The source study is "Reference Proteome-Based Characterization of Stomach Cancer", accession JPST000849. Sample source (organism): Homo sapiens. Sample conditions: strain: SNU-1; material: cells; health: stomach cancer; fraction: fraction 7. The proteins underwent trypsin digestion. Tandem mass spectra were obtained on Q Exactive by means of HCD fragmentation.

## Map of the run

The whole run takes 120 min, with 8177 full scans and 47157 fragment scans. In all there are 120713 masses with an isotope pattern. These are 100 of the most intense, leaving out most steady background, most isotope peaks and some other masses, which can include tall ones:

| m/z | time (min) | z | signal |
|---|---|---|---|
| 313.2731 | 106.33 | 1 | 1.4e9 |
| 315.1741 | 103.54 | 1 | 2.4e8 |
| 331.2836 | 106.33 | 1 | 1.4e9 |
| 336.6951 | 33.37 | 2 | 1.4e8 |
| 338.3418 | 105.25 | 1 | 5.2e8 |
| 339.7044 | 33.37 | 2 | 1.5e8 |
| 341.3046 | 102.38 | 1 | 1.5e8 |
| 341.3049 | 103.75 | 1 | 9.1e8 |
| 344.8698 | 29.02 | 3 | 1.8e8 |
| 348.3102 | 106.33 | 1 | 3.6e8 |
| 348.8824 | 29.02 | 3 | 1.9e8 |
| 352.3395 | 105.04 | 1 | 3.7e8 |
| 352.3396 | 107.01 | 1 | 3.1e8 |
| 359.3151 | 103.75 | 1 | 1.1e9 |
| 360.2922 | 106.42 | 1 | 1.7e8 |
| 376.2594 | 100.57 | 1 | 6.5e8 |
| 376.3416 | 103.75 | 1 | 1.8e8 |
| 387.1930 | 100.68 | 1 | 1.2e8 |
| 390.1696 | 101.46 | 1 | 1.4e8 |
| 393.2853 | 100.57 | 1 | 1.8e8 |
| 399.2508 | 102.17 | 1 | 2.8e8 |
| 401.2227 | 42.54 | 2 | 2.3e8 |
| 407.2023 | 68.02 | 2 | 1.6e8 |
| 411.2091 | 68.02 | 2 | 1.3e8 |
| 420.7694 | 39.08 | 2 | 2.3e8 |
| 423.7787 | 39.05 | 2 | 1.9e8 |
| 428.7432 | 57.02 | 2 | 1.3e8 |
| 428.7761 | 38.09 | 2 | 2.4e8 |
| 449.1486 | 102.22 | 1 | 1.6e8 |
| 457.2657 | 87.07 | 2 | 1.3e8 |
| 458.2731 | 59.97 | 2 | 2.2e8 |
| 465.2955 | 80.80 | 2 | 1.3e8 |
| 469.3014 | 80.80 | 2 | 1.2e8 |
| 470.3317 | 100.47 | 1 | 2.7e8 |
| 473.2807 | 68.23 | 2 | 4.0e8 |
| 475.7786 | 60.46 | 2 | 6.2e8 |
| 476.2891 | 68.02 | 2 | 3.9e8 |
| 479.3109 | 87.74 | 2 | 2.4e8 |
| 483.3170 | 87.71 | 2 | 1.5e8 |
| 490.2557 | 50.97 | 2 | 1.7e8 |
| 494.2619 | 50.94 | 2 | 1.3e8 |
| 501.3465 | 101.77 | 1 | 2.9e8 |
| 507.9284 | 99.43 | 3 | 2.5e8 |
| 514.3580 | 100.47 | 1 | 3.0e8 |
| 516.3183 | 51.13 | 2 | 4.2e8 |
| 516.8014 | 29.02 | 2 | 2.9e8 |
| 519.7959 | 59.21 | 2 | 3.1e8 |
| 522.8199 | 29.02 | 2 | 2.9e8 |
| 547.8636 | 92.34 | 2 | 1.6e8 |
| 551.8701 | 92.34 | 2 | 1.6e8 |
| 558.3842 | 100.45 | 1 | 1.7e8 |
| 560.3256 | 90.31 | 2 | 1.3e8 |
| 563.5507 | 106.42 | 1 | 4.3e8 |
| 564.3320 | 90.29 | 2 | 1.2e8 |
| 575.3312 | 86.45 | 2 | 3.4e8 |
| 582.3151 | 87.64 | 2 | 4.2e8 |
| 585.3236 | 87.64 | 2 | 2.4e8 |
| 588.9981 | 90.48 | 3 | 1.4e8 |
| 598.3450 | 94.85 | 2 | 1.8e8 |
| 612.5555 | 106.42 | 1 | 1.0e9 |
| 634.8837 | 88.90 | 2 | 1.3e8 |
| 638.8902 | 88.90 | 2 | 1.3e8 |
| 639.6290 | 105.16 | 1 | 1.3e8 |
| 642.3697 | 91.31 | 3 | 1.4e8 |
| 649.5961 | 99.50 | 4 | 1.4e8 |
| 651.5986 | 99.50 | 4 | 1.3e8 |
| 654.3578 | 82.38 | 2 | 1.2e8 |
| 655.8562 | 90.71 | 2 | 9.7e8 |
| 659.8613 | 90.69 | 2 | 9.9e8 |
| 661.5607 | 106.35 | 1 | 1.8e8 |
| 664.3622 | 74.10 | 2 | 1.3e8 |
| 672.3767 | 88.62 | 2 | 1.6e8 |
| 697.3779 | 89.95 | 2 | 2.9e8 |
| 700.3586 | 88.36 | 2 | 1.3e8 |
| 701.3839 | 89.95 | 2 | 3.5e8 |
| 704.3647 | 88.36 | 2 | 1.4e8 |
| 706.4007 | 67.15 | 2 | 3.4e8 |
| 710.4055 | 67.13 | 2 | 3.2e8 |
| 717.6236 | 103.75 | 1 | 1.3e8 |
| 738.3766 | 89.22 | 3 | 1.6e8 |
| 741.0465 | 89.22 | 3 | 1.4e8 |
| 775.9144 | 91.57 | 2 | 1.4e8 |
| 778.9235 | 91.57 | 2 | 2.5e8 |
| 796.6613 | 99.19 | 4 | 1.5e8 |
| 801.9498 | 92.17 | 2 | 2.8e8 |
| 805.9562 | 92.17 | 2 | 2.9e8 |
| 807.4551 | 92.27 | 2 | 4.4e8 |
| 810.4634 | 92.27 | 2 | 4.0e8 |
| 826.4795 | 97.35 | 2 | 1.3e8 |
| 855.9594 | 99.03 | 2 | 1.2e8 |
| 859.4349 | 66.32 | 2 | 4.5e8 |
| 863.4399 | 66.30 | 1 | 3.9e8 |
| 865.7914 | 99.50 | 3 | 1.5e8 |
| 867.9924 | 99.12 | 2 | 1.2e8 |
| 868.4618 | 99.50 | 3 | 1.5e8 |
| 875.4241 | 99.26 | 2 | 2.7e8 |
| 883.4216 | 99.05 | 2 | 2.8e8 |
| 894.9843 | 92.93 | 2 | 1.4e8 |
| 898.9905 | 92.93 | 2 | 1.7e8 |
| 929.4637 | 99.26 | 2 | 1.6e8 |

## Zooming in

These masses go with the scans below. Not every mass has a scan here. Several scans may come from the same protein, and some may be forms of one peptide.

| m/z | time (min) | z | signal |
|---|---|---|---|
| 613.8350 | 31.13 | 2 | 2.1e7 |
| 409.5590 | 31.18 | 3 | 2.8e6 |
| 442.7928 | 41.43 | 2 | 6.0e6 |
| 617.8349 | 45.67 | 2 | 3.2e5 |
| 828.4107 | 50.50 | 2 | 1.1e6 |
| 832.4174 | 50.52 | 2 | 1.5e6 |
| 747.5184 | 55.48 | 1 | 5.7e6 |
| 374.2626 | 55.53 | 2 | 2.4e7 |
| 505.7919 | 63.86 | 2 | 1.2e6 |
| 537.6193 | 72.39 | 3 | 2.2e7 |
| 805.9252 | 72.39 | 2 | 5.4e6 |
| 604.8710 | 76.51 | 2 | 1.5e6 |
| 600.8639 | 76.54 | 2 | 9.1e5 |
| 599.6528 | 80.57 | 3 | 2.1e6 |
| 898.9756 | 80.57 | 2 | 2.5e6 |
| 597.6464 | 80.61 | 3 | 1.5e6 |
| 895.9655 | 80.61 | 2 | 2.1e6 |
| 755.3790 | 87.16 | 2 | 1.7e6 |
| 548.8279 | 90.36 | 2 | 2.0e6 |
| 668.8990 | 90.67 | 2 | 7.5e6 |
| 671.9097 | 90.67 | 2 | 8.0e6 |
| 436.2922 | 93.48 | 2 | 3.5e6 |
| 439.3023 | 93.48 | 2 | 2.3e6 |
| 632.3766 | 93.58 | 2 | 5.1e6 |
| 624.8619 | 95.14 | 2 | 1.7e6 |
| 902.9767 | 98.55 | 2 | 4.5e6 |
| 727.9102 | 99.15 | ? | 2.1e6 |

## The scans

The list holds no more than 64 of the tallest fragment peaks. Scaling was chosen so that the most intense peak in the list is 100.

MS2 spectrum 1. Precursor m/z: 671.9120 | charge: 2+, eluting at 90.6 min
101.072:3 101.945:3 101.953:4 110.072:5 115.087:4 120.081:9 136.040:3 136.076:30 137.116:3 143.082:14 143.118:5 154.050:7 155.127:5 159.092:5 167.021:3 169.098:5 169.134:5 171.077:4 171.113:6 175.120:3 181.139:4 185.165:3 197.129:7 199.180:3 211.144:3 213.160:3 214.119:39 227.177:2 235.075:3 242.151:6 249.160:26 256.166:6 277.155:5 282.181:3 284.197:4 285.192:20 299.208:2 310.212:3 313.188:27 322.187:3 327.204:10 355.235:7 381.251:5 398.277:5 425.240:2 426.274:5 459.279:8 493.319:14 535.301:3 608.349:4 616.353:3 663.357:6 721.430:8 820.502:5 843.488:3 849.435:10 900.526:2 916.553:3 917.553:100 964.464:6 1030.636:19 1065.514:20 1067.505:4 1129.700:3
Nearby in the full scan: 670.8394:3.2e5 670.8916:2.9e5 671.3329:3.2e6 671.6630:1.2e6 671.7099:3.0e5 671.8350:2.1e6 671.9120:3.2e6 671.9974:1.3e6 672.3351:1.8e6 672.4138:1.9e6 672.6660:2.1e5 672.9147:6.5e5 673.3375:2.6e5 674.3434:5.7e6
Labelled peaks: y8 = 917.553; b3 = 214.119; b4 = 313.188; a4 = 285.192; y9 = 1030.636; b2 = 143.082; y4 = 493.319; y6 = 721.430; y8++ = 459.279; int(AAVL) = 355.235; int(PV) = 197.129; int(AV) = 171.113; int(AAV) = 242.151; int(AV-CO) = 143.118; int(PV-CO) = 169.134; int(AVLP) = 381.251; a5 = 398.277; y7 = 820.502; b5 = 426.274; y5 = 608.349; y1 = 181.139; int(AVL) = 284.197; a2 = 115.087; int(VL-CO) = 185.165; y10 = 1129.700; int(LP) = 211.144; int(VL) = 213.160; int(VLP) = 310.212; Q immonium = 101.072; y8-NH3 = 900.526; int(PVLD) = 425.240
Proposed sequence: AAAVLPVLDLAQR(+6.02) (prob. 99%)

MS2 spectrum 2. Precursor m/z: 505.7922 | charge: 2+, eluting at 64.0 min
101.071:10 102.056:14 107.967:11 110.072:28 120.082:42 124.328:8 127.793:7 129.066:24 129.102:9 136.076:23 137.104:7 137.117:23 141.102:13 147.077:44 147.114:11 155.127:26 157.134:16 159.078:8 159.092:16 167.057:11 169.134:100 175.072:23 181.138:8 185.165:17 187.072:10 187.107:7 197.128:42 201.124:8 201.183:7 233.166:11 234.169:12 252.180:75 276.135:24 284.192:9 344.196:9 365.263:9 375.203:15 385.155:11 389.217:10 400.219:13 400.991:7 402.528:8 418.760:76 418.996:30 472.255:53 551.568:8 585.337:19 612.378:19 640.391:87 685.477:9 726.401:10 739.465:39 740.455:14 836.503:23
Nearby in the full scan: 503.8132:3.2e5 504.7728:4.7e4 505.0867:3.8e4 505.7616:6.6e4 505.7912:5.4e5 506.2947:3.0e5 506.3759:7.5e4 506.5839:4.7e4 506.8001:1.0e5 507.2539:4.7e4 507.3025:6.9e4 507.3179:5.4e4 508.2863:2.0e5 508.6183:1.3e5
Labelled peaks: nothing assigned
Proposed sequence: unidentified

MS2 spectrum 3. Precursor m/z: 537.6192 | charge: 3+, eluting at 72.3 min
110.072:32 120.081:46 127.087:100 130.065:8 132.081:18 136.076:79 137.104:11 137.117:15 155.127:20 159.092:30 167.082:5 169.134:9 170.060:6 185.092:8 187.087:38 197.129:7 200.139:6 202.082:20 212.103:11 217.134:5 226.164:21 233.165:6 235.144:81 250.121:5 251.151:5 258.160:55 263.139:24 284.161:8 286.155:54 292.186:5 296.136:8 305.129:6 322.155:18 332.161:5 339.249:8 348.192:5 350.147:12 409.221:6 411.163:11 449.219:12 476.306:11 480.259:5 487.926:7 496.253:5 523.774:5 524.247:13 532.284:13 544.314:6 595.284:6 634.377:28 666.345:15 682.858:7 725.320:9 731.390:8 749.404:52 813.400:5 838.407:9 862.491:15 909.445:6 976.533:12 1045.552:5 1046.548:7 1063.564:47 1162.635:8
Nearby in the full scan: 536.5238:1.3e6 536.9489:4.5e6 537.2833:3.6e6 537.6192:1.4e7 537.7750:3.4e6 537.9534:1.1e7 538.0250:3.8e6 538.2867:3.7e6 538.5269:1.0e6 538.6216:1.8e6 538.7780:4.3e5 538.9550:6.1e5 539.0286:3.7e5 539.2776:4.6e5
Labelled peaks: int(YV-CO) = 235.144; Y immonium = 136.076; a2 = 258.160; b2 = 286.155; y7 = 749.404; y10 = 1063.564; H immonium = 110.072; W immonium = 159.092; y6 = 634.377; int(YV) = 263.139; y2 = 226.164; y1 = 155.127; int(SN) = 202.082; y1-H2O = 137.117; y8 = 862.491; y10++ = 532.284; y9 = 976.533; b3 = 449.219; int(DGTH) = 411.163; y4 = 476.306; y7-H2O = 731.390; y3 = 339.249; y11 = 1162.635; int(GTH) = 296.136; int(GTHI) = 409.221; y9-NH3++ = 480.259; y10-H2O = 1045.552; int(HI) = 251.151; y10-NH3++ = 523.774
Proposed sequence: VWYVSNIDGTHIAK(+8.01) (prob. 99%)

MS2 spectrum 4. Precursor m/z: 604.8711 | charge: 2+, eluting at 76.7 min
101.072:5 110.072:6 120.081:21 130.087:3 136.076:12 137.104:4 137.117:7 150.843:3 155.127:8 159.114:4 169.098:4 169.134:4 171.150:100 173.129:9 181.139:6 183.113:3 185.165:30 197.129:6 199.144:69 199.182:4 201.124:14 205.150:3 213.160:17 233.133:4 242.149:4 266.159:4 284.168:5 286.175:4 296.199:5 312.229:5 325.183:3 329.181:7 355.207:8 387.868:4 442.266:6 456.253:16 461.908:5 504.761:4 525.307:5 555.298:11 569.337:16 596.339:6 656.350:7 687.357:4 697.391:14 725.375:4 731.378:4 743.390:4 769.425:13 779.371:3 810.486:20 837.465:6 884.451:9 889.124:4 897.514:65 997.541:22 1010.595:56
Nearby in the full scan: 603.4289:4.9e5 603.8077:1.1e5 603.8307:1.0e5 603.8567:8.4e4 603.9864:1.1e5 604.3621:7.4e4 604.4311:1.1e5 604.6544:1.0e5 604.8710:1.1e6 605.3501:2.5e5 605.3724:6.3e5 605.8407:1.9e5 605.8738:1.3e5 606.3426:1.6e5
Labelled peaks: a2 = 171.150; b2 = 199.144; y8 = 897.514; y9 = 1010.595; int(VI-CO) = 185.165; y7 = 810.486; int(VI) = 213.160; y5 = 569.337; y4 = 456.253; y6 = 697.391; int(IS) = 201.124; int(IS-CO) = 173.129; y3 = 355.207; y1 = 155.127; int(SLQ) = 329.181; y1-H2O = 137.117; int(ISLQ) = 442.266; b3 = 312.229; y2 = 284.168; Q immonium = 101.072; y2-H2O = 266.159; int(LTA) = 286.175; int(LQ) = 242.149; int(IS-H2O) = 183.113
Proposed sequence: VVISLQLTAEK(+8.01) (prob. 99%)

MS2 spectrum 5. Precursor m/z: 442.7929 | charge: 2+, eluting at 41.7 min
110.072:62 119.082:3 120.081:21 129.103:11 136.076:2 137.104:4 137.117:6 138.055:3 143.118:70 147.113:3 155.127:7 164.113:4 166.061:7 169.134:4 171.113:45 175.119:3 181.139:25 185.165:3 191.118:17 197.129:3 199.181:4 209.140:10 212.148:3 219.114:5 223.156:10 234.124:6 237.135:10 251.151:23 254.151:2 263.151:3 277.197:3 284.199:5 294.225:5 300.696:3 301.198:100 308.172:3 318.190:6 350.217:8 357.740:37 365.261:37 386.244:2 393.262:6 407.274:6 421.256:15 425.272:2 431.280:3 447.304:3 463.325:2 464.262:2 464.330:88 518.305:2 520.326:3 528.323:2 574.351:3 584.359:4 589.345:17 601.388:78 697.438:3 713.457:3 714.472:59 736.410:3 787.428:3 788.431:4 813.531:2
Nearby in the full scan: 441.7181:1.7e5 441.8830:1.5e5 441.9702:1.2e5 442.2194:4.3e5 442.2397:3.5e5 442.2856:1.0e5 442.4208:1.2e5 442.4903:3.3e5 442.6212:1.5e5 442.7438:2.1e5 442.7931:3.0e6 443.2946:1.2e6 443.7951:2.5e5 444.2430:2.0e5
Labelled peaks: y5++ = 301.198; y4 = 464.330; y5 = 601.388; a2 = 143.118; H immonium = 110.072; y6 = 714.472; b2 = 171.113; y3 = 365.261; y6++ = 357.740; y1 = 181.139; int(LH) = 251.151; b4 = 421.256; int(HV-CO) = 209.140; int(LH-CO) = 223.156; int(HV) = 237.135; int(VLH) = 350.217; y7++ = 407.274; a4 = 393.262; y2 = 294.225; b3 = 284.199; y1-NH3 = 164.113; y5-NH3 = 584.359; y2-NH3 = 277.197; b5 = 520.326; y4-NH3 = 447.304; int(HVA) = 308.172
Proposed sequence: AVLHVALR(+6.02) (prob. 99%)

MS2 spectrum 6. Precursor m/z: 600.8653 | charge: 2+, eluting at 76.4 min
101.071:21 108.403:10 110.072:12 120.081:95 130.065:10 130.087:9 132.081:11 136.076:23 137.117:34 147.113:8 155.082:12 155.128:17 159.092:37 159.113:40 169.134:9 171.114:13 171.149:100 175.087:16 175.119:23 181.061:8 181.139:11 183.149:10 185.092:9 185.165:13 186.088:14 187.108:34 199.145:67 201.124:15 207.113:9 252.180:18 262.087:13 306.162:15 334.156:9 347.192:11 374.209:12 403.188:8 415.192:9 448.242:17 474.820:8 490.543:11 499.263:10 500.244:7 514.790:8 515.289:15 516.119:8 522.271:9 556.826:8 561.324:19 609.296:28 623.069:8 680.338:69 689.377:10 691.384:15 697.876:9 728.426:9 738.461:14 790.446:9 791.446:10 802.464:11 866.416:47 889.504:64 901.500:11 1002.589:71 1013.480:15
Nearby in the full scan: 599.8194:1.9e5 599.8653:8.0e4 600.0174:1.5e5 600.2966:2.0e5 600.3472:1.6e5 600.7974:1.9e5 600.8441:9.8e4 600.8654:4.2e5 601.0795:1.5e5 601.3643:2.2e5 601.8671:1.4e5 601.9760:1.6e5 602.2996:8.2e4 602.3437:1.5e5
Relative to scan 4, this peptide measures about 8.01 Da lighter. Recurring here: that scan's b2. Moved by the same mass: scan 4's y1 to 147.113, y3 to 347.192, y4 to 448.242, y5 to 561.324, y6 to 689.377.
Labelled peaks: a2 = 171.149; y9 = 1002.589; b2 = 199.145; y8 = 889.504; Q immonium = 101.071; y5 = 561.324; y4 = 448.242; y3 = 347.192; y7 = 802.464; y6 = 689.377; y1-NH3 = 130.087; y1 = 147.113
Proposed sequence: VVISLQLTAEK (prob. 99%)

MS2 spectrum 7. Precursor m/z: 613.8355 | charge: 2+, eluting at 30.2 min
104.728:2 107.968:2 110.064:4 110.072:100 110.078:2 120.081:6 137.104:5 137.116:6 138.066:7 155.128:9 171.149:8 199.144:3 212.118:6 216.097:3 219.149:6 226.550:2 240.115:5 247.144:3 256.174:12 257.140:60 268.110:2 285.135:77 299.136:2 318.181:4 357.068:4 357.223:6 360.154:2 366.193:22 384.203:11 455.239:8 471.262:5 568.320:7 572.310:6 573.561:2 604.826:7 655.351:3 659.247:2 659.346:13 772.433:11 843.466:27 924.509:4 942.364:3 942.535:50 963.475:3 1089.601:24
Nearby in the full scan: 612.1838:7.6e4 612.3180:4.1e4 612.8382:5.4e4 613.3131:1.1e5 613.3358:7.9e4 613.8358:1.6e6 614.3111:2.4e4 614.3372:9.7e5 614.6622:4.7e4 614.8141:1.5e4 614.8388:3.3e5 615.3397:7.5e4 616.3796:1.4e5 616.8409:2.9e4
Labelled peaks: H immonium = 110.072; b2 = 285.135; a2 = 257.140; y9 = 942.535; y8 = 843.466; y10 = 1089.601; b3-H2O = 366.193; y6 = 659.346; y2 = 256.174; b3 = 384.203; y7 = 772.433; y1 = 155.128; b4 = 455.239; precursor-H2O++ = 604.826; b5 = 568.320; int(FV-CO) = 219.149; y3 = 357.223; y5 = 572.310; F immonium = 120.081; y1-H2O = 137.116; y4 = 471.262; y9-H2O = 924.509; int(FVA) = 318.181; b6 = 655.351; int(FV) = 247.144; int(TN) = 216.097
Proposed sequence: HFVALSTNTTK(+8.01) (prob. 99%)

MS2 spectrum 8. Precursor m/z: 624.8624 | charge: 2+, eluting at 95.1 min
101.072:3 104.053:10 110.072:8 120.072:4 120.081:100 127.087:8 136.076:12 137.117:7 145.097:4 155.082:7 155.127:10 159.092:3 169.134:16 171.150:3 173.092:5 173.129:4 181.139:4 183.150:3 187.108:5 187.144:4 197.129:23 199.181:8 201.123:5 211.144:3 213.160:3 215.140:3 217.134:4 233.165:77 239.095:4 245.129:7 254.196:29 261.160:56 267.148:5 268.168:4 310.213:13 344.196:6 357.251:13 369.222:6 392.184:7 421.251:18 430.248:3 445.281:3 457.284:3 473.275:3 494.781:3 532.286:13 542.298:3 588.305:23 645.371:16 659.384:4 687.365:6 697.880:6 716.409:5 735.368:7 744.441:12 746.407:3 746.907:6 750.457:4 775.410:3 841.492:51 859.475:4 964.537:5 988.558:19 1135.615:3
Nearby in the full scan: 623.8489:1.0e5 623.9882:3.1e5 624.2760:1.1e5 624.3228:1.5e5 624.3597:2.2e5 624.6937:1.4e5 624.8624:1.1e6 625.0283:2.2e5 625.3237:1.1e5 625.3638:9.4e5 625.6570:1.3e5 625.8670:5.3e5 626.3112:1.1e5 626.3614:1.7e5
Labelled peaks: F immonium = 120.081; a2 = 233.165; b2 = 261.160; y7 = 841.492; y2 = 254.196; int(PV) = 197.129; int(PVIYD) = 588.305; y8 = 988.558; y7++ = 421.251; int(PV-CO) = 169.134; y5 = 645.371; int(PVI) = 310.213; y4 = 532.286; y6 = 744.441; Y immonium = 136.076; y1 = 155.127; int(FP) = 245.129; int(IYD) = 392.184; y1-H2O = 137.117; y3 = 369.222; int(FPV) = 344.196; int(FP-CO) = 217.134; int(PVIY) = 473.275; int(FPVI) = 457.284; y8++ = 494.781; int(VI) = 213.160
Proposed sequence: LFFPVIYDVK(+8.01) (prob. 99%)

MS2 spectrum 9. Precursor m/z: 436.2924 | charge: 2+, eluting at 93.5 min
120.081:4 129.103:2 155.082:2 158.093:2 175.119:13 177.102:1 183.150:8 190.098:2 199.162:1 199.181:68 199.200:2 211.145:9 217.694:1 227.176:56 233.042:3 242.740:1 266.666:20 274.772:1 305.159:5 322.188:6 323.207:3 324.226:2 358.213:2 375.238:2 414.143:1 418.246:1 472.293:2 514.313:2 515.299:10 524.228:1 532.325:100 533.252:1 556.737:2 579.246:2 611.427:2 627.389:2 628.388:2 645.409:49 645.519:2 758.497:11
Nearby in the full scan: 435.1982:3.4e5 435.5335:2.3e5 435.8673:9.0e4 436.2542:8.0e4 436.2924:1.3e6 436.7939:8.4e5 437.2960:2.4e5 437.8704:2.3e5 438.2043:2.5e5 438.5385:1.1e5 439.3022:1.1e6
Labelled peaks: y4 = 532.325; a2 = 199.181; b2 = 227.176; y5 = 645.409; y4++ = 266.666; y1 = 175.119; y6 = 758.497; y4-NH3 = 515.299; int(LP) = 211.145; int(LP-CO) = 183.150; y2 = 322.188; y2-NH3 = 305.159; F immonium = 120.081; y5++ = 323.207; int(PLF) = 358.213; y4-H2O = 514.313; y5-NH3 = 628.388; y1-NH3 = 158.093; y3-NH3 = 418.246
Proposed sequence: LLLPLFR (prob. 50%); else ILLPLFR (prob. 50%)
I/L variants: identical fragment masses.

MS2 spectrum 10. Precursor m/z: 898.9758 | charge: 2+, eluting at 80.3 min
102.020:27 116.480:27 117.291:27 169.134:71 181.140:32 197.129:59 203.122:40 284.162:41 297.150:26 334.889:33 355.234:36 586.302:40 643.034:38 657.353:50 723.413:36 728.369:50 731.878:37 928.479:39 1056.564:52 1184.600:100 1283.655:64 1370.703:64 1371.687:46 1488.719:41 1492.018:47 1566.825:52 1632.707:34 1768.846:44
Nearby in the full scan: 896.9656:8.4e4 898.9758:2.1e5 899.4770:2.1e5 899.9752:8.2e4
Labelled peaks: y10 = 1184.600; int(VP-CO) = 169.134; y12 = 1370.703; y11 = 1283.655; int(VP) = 197.129; y14 = 1566.825; y9 = 1056.564; y5 = 657.353; y6 = 728.369; b14 = 1488.719; a2 = 203.122; y4 = 586.302; y8 = 928.479; y1 = 181.140
Proposed sequence: MVPVSVQQSLAAYNQR(+6.02) (prob. 99%)

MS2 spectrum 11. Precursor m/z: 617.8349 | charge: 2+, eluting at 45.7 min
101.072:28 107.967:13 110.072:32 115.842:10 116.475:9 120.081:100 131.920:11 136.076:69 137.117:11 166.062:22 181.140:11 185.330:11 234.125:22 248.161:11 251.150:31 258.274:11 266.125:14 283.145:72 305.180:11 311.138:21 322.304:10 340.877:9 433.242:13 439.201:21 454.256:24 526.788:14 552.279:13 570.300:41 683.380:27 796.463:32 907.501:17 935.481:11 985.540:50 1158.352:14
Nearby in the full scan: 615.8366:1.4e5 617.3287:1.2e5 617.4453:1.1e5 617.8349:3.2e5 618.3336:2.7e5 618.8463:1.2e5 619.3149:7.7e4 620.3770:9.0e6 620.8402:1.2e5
Labelled peaks: F immonium = 120.081; a2 = 283.145; Y immonium = 136.076; y5 = 570.300; H immonium = 110.072; y7 = 796.463; int(IH) = 251.150; Q immonium = 101.072; y6 = 683.380; y8-NH3++ = 454.256; b3 = 439.201; b2 = 311.138; y8-NH3 = 907.501; int(HQ) = 266.125; b4 = 552.279; y4 = 433.242; y2 = 248.161; y3 = 305.180
Proposed sequence: FYQLIHQGTK (prob. 99%)

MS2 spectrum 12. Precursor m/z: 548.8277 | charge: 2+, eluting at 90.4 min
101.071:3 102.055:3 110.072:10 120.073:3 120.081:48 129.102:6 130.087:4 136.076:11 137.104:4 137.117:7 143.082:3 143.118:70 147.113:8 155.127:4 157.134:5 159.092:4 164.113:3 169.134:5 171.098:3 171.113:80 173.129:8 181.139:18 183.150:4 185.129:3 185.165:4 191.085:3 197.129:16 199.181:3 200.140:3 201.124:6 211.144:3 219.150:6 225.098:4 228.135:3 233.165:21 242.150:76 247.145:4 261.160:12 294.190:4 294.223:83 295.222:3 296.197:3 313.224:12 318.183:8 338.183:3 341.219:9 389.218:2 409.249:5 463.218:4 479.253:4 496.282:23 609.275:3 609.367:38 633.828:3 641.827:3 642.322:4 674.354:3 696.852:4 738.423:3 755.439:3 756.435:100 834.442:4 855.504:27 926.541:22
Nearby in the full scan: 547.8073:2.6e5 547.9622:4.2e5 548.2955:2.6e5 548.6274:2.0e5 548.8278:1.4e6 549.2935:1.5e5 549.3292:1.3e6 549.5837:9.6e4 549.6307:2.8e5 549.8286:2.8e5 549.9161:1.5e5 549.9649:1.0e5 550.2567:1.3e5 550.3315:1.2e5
Labelled peaks: y6 = 756.435; y2 = 294.223; b2 = 171.113; b3 = 242.150; a2 = 143.118; F immonium = 120.081; y5 = 609.367; y7 = 855.504; y4 = 496.282; y8 = 926.541; int(FI-CO) = 233.165; y1 = 181.139; a4 = 313.224; int(FI) = 261.160; b4 = 341.219; int(IS-CO) = 173.129; int(AVF) = 318.183; int(IS) = 201.124; int(VF-CO) = 219.150; y3 = 409.249; int(LA-CO) = 157.134; y4-NH3 = 479.253; int(FISD) = 463.218; int(VF) = 247.145; y1-NH3 = 164.113; int(LA) = 185.129; y6-H2O = 738.423
Proposed sequence: GLAVFISDIR(+6.02) (prob. 99%)

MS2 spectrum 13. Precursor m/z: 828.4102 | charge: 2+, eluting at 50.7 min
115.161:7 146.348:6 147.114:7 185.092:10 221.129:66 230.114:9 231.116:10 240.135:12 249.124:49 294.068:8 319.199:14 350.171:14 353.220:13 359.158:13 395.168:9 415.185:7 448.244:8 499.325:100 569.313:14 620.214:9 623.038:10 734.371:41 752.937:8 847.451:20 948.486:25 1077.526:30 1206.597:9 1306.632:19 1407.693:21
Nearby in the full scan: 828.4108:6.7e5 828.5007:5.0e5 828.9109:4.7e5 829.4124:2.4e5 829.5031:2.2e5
Labelled peaks: a2 = 221.129; b2 = 249.124; y7 = 734.371; y10 = 1077.526; y9 = 948.486; y13 = 1407.693; y8 = 847.451; y12 = 1306.632; y3 = 319.199; b3 = 350.171; int(TQE) = 359.158; b2-H2O = 231.116; int(TQ) = 230.114; y4 = 448.244; y1 = 147.114
Proposed sequence: TFTTQETITNAETAK (prob. 99%)

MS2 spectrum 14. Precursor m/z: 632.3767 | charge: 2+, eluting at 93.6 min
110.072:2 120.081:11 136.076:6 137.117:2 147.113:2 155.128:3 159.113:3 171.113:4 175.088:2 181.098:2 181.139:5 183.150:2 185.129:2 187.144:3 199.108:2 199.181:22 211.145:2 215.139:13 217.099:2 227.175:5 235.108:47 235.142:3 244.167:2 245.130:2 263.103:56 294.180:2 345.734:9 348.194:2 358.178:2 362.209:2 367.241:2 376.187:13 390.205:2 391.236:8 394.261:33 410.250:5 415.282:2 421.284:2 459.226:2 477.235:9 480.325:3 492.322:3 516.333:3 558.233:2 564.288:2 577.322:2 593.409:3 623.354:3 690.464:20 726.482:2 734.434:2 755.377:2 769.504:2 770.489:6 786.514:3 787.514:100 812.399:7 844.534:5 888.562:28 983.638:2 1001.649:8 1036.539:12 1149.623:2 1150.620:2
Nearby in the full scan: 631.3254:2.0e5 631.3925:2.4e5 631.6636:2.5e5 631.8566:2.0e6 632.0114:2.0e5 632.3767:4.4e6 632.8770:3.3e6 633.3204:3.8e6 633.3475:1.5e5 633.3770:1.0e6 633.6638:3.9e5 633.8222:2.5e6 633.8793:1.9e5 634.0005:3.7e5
Labelled peaks: y7 = 787.514; b2 = 263.103; a2 = 235.108; y7++ = 394.261; y8 = 888.562; int(LL-CO) = 199.181; y6 = 690.464; int(LT) = 215.139; b3 = 376.187; F immonium = 120.081; y6++ = 345.734; b4 = 477.235; y9 = 1001.649; y7-NH3 = 770.489; y1 = 181.139; int(LL) = 227.175; int(TP-CO) = 171.113; y4 = 480.325; int(LT-CO) = 187.144; y5 = 593.409; y9-H2O++ = 492.322; int(TP) = 199.108; y7-H2O = 769.504; int(PL) = 211.145; b4-H2O = 459.226; int(PPLL) = 421.284; y3 = 367.241; int(FLT) = 362.209; int(PL-CO) = 183.150; a3 = 348.194; b3-H2O = 358.178; int(TP-H2O) = 181.098; y9-H2O = 983.638
Proposed sequence: DFLTPPLLSVR(+6.02) (prob. 99%)

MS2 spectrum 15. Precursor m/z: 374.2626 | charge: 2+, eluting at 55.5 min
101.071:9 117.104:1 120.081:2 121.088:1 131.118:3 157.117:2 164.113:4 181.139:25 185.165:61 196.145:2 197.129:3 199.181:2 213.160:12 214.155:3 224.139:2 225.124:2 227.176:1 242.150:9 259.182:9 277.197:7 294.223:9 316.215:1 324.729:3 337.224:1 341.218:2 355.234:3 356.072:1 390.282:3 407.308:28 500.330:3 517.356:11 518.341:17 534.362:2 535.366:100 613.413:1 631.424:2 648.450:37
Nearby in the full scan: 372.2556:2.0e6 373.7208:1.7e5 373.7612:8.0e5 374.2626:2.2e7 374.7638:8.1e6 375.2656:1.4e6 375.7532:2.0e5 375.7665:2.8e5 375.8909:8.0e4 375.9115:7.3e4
Labelled peaks: y5 = 535.366; a2 = 185.165; y6 = 648.450; y3 = 407.308; y1 = 181.139; y5-NH3 = 518.341; b2 = 213.160; int(LAG) = 242.150; y2 = 294.223; y2-NH3 = 277.197; y1-NH3 = 164.113; int(LAGI) = 355.234; y3-NH3 = 390.282; y6++ = 324.729; y6-NH3 = 631.424; b4 = 341.218; int(IL-CO) = 199.181; int(IL) = 227.176; y6-NH3++ = 316.215
Proposed sequence: VLAGILR(+6.02) (prob. 95%)

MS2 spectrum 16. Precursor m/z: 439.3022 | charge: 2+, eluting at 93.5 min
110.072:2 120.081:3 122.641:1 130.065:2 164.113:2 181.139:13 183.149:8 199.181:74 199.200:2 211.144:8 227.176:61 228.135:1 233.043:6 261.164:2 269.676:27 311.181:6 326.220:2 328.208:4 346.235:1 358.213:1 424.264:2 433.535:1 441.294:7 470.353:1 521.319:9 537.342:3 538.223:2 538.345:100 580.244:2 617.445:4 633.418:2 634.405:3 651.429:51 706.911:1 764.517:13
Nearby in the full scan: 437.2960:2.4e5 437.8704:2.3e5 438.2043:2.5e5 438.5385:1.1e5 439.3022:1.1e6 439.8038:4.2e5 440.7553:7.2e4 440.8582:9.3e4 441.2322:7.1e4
Labelled peaks: y4 = 538.345; a2 = 199.181; b2 = 227.176; y5 = 651.429; y4++ = 269.676; y1 = 181.139; y6 = 764.517; y4-NH3 = 521.319; int(LP-CO) = 183.149; int(LP) = 211.144; y3 = 441.294; y2-NH3 = 311.181; y2 = 328.208; y5-NH3 = 634.405; F immonium = 120.081; y1-NH3 = 164.113; y4-NH3++ = 261.164; y5++ = 326.220; y3-NH3 = 424.264; int(PLF) = 358.213
Proposed sequence: LLLPLFR(+6.02) (prob. 50%); else ILLPLFR(+6.02) (prob. 50%)
I/L variants: identical fragment masses.

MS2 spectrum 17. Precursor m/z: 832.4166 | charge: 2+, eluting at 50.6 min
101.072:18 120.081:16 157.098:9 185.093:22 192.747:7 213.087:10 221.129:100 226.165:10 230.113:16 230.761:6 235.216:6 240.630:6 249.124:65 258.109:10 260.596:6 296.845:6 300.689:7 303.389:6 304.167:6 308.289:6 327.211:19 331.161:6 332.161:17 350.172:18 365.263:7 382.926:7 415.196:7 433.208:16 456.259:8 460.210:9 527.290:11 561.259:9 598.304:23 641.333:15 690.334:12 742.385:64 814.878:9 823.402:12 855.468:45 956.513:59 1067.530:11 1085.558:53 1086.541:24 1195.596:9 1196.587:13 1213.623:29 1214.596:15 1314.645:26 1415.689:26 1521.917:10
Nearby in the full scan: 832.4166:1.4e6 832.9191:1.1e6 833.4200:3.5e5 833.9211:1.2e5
Compared with scan 13, this peptide measures about 8.01 Da heavier. Recurring here: that scan's b2 and b3. Shifted by that mass: that scan's y3 to 327.211, y4 to 456.259, y7 to 742.385, y8 to 855.468, y9 to 956.513.
Labelled peaks: a2 = 221.129; b2 = 249.124; y7 = 742.385; y9 = 956.513; y10 = 1085.558; y8 = 855.468; y11 = 1213.623; y13 = 1415.689; y12 = 1314.645; y11-H2O++ = 598.304; y3 = 327.211; b3 = 350.172; Q immonium = 101.072; b3-H2O = 332.161; b4-H2O = 433.208; F immonium = 120.081; int(TQ) = 230.113; y6 = 641.333; y11-NH3 = 1196.587; precursor-H2O++ = 823.402; y10-H2O = 1067.530; y5 = 527.290; y2 = 226.165; int(QE) = 258.109; b5-H2O = 561.259; y11-H2O = 1195.596; y4 = 456.259; int(TTQ) = 331.161
Proposed sequence: TFTTQETITNAETAK(+8.01) (prob. 99%)

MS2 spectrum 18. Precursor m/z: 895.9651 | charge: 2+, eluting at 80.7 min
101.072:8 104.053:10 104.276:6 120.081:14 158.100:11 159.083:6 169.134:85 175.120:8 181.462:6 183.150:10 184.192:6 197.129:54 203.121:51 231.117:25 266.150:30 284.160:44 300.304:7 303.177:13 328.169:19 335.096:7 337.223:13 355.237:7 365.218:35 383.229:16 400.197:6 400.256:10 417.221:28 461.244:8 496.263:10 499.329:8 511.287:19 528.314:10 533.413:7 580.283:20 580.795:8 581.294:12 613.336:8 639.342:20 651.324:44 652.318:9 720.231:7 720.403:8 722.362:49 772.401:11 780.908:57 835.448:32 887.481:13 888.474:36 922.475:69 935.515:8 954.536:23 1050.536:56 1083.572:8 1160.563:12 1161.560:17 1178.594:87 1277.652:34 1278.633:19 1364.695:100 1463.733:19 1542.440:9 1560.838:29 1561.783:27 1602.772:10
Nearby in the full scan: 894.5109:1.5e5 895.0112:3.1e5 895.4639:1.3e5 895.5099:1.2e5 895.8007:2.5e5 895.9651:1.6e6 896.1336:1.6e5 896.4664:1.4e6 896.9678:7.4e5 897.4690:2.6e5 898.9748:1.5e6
Relative to scan 10, this peptide measures about 6.02 Da lighter. Shifted by that mass: that scan's y1 to 175.120, y4 to 580.283, y5 to 651.324, y6 to 722.362, y8 to 922.475.
Labelled peaks: y12 = 1364.695; y10 = 1178.594; int(VP-CO) = 169.134; y8 = 922.475; y14++ = 780.908; y9 = 1050.536; int(VP) = 197.129; a2 = 203.121; y6 = 722.362; int(PVS) = 284.160; y5 = 651.324; y11 = 1277.652; y7 = 835.448; int(PVS-H2O) = 266.150; y14 = 1560.838; y3 = 417.221; b2 = 231.117; y11++ = 639.342; y4 = 580.283; b3 = 328.169; int(PVSVQ) = 511.287; y10-NH3 = 1161.560; int(VPVS) = 383.229; y2 = 303.177; y10-NH3++ = 581.294; y14-NH3++ = 772.401; b5-H2O = 496.263; M immonium = 104.053; y10-H2O++ = 580.795; y1 = 175.120; b6 = 613.336; Q immonium = 101.072; y3-NH3 = 400.197
Proposed sequence: MVPVSVQQSLAAYNQR (prob. 99%)

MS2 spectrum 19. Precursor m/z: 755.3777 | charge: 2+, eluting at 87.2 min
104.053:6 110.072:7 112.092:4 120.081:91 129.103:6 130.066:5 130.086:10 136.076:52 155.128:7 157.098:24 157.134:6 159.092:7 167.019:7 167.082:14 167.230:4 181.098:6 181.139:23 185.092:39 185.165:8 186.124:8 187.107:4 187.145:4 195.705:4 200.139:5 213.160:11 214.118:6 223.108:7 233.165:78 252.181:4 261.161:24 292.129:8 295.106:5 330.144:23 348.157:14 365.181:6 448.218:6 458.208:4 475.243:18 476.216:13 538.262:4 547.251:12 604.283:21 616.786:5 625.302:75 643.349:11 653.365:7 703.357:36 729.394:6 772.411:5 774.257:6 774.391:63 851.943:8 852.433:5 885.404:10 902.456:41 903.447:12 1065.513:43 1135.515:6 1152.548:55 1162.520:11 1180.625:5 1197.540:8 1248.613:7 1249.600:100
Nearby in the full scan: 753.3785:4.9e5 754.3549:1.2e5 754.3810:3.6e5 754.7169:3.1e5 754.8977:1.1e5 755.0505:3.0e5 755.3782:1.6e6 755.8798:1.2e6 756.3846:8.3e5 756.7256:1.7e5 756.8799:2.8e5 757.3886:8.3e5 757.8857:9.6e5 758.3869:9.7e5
Labelled peaks: y10 = 1249.600; F immonium = 120.081; a2 = 233.165; y10++ = 625.302; y6 = 774.391; y9 = 1152.548; Y immonium = 136.076; y8 = 1065.513; y7 = 902.456; int(PS) = 185.092; y5 = 703.357; b2 = 261.161; int(PS-CO) = 157.098; y1 = 181.139; int(PSY-H2O) = 330.144; y4 = 604.283; y3 = 475.243; int(PSY) = 348.157; int(PS-H2O) = 167.082; int(PSYQ) = 476.216; int(PSYQA) = 547.251; int(YQ) = 292.129; M immonium = 104.053; y9-NH3 = 1135.515; y10-NH3++ = 616.786
Proposed sequence: FLPSYQAVEYMR(+6.02) (prob. 99%)

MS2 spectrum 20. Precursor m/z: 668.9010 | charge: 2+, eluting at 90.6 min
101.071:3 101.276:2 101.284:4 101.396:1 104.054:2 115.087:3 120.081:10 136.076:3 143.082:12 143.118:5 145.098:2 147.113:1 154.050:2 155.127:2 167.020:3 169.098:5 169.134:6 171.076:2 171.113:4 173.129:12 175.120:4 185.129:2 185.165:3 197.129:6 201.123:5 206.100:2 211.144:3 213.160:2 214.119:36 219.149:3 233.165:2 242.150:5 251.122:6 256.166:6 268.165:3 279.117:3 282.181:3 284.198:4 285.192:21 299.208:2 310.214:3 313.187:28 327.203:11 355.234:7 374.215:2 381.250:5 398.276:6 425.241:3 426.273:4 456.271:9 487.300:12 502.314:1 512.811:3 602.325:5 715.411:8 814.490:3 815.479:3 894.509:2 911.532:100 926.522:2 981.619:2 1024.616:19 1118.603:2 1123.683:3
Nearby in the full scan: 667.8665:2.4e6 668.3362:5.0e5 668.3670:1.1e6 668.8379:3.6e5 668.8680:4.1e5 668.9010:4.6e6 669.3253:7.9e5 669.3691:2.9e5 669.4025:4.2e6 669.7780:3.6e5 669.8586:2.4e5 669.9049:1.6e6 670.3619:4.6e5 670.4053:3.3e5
Relative to scan 1, the neutral mass is about 6.02 Da lighter. Shared peaks include that scan's b2, b3, b4 and b5. Shifted by that mass: scan 1's y1 to 175.120, y4 to 487.300, y5 to 602.325, y6 to 715.411, y8 to 911.532.
Labelled peaks: y8 = 911.532; b3 = 214.119; b4 = 313.187; a4 = 285.192; y9 = 1024.616; b2 = 143.082; y4 = 487.300; y8++ = 456.271; y6 = 715.411; int(AAVL) = 355.234; int(PV) = 197.129; int(PV-CO) = 169.134; a5 = 398.276; int(AV-CO) = 143.118; int(AAV) = 242.150; int(AVLP) = 381.250; y5 = 602.325; b5 = 426.273; int(AV) = 171.113; y1 = 175.120; int(AVL) = 284.198; int(VLP) = 310.214; int(PVLD) = 425.241; y9++ = 512.811; Q immonium = 101.071; y10 = 1123.683; int(LP) = 211.144; a2 = 115.087; int(VL-CO) = 185.165; int(LA) = 185.129; y8-NH3 = 894.509; int(VL) = 213.160; y3 = 374.215
Proposed sequence: AAAVLPVLDLAQR (prob. 99%)

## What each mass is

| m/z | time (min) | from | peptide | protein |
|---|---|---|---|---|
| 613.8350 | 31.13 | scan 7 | HFVALSTNTTK(+8.01) | GPI |
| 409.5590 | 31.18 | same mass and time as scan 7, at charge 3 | HFVALSTNTTK(+8.01) | GPI |
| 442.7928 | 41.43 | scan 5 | AVLHVALR(+6.02) | GPI |
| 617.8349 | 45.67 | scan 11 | FYQLIHQGTK | GPI |
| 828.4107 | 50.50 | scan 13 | TFTTQETITNAETAK | GPI |
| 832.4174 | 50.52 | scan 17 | TFTTQETITNAETAK(+8.01) | GPI |
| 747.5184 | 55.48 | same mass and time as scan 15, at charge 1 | VLAGILR(+6.02) | GEMIN4 (or a close relative) |
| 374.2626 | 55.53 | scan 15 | VLAGILR(+6.02) | GEMIN4 (or a close relative) |
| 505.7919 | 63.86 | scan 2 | unassigned | - |
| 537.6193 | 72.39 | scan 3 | VWYVSNIDGTHIAK(+8.01) | GPI |
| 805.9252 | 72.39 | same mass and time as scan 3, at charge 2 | VWYVSNIDGTHIAK(+8.01) | GPI |
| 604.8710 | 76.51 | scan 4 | VVISLQLTAEK(+8.01) | PRDX6 |
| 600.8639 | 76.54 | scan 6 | VVISLQLTAEK | PRDX6 |
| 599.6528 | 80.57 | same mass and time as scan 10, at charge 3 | MVPVSVQQSLAAYNQR(+6.02) | PDCD6IP |
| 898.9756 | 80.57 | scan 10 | MVPVSVQQSLAAYNQR(+6.02) | PDCD6IP |
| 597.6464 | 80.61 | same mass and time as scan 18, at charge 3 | MVPVSVQQSLAAYNQR | PDCD6IP |
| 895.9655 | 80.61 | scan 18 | MVPVSVQQSLAAYNQR | PDCD6IP |
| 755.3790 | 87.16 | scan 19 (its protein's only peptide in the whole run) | FLPSYQAVEYMR(+6.02) | AGA (rests on one peptide) |
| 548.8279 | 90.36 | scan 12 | GLAVFISDIR(+6.02) | AP2A1 (or a close relative) |
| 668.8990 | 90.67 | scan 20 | AAAVLPVLDLAQR | NDUFV2 |
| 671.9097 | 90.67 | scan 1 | AAAVLPVLDLAQR(+6.02) | NDUFV2 |
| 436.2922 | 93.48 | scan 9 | LLLPLFR (I or L uncertain) | NTMT1 (or a close relative) |
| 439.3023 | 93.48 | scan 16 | LLLPLFR(+6.02) (I or L uncertain) | NTMT1 (or a close relative) |
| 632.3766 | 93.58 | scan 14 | DFLTPPLLSVR(+6.02) | AP2A1 |
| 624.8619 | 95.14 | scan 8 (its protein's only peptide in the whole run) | LFFPVIYDVK(+8.01) | CNOT7 (rests on one peptide) |
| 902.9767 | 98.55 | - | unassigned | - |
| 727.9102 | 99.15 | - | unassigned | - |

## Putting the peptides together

- Scans 3, 5, 7, 11, 13 and 17: 5 peptides of Glucose-6-phosphate isomerase (GPI, P06744). These scans cover residues 97-104, 181-194, 212-226, 242-252 and 391-400 of its 558 residues.
- Scans 12 and 14: 2 peptides of AP-2 complex subunit alpha-1 (AP2A1, O95782). These scans cover residues 12-21 and 833-843 of its 977 residues. 1 of the peptides could also come from a close relative.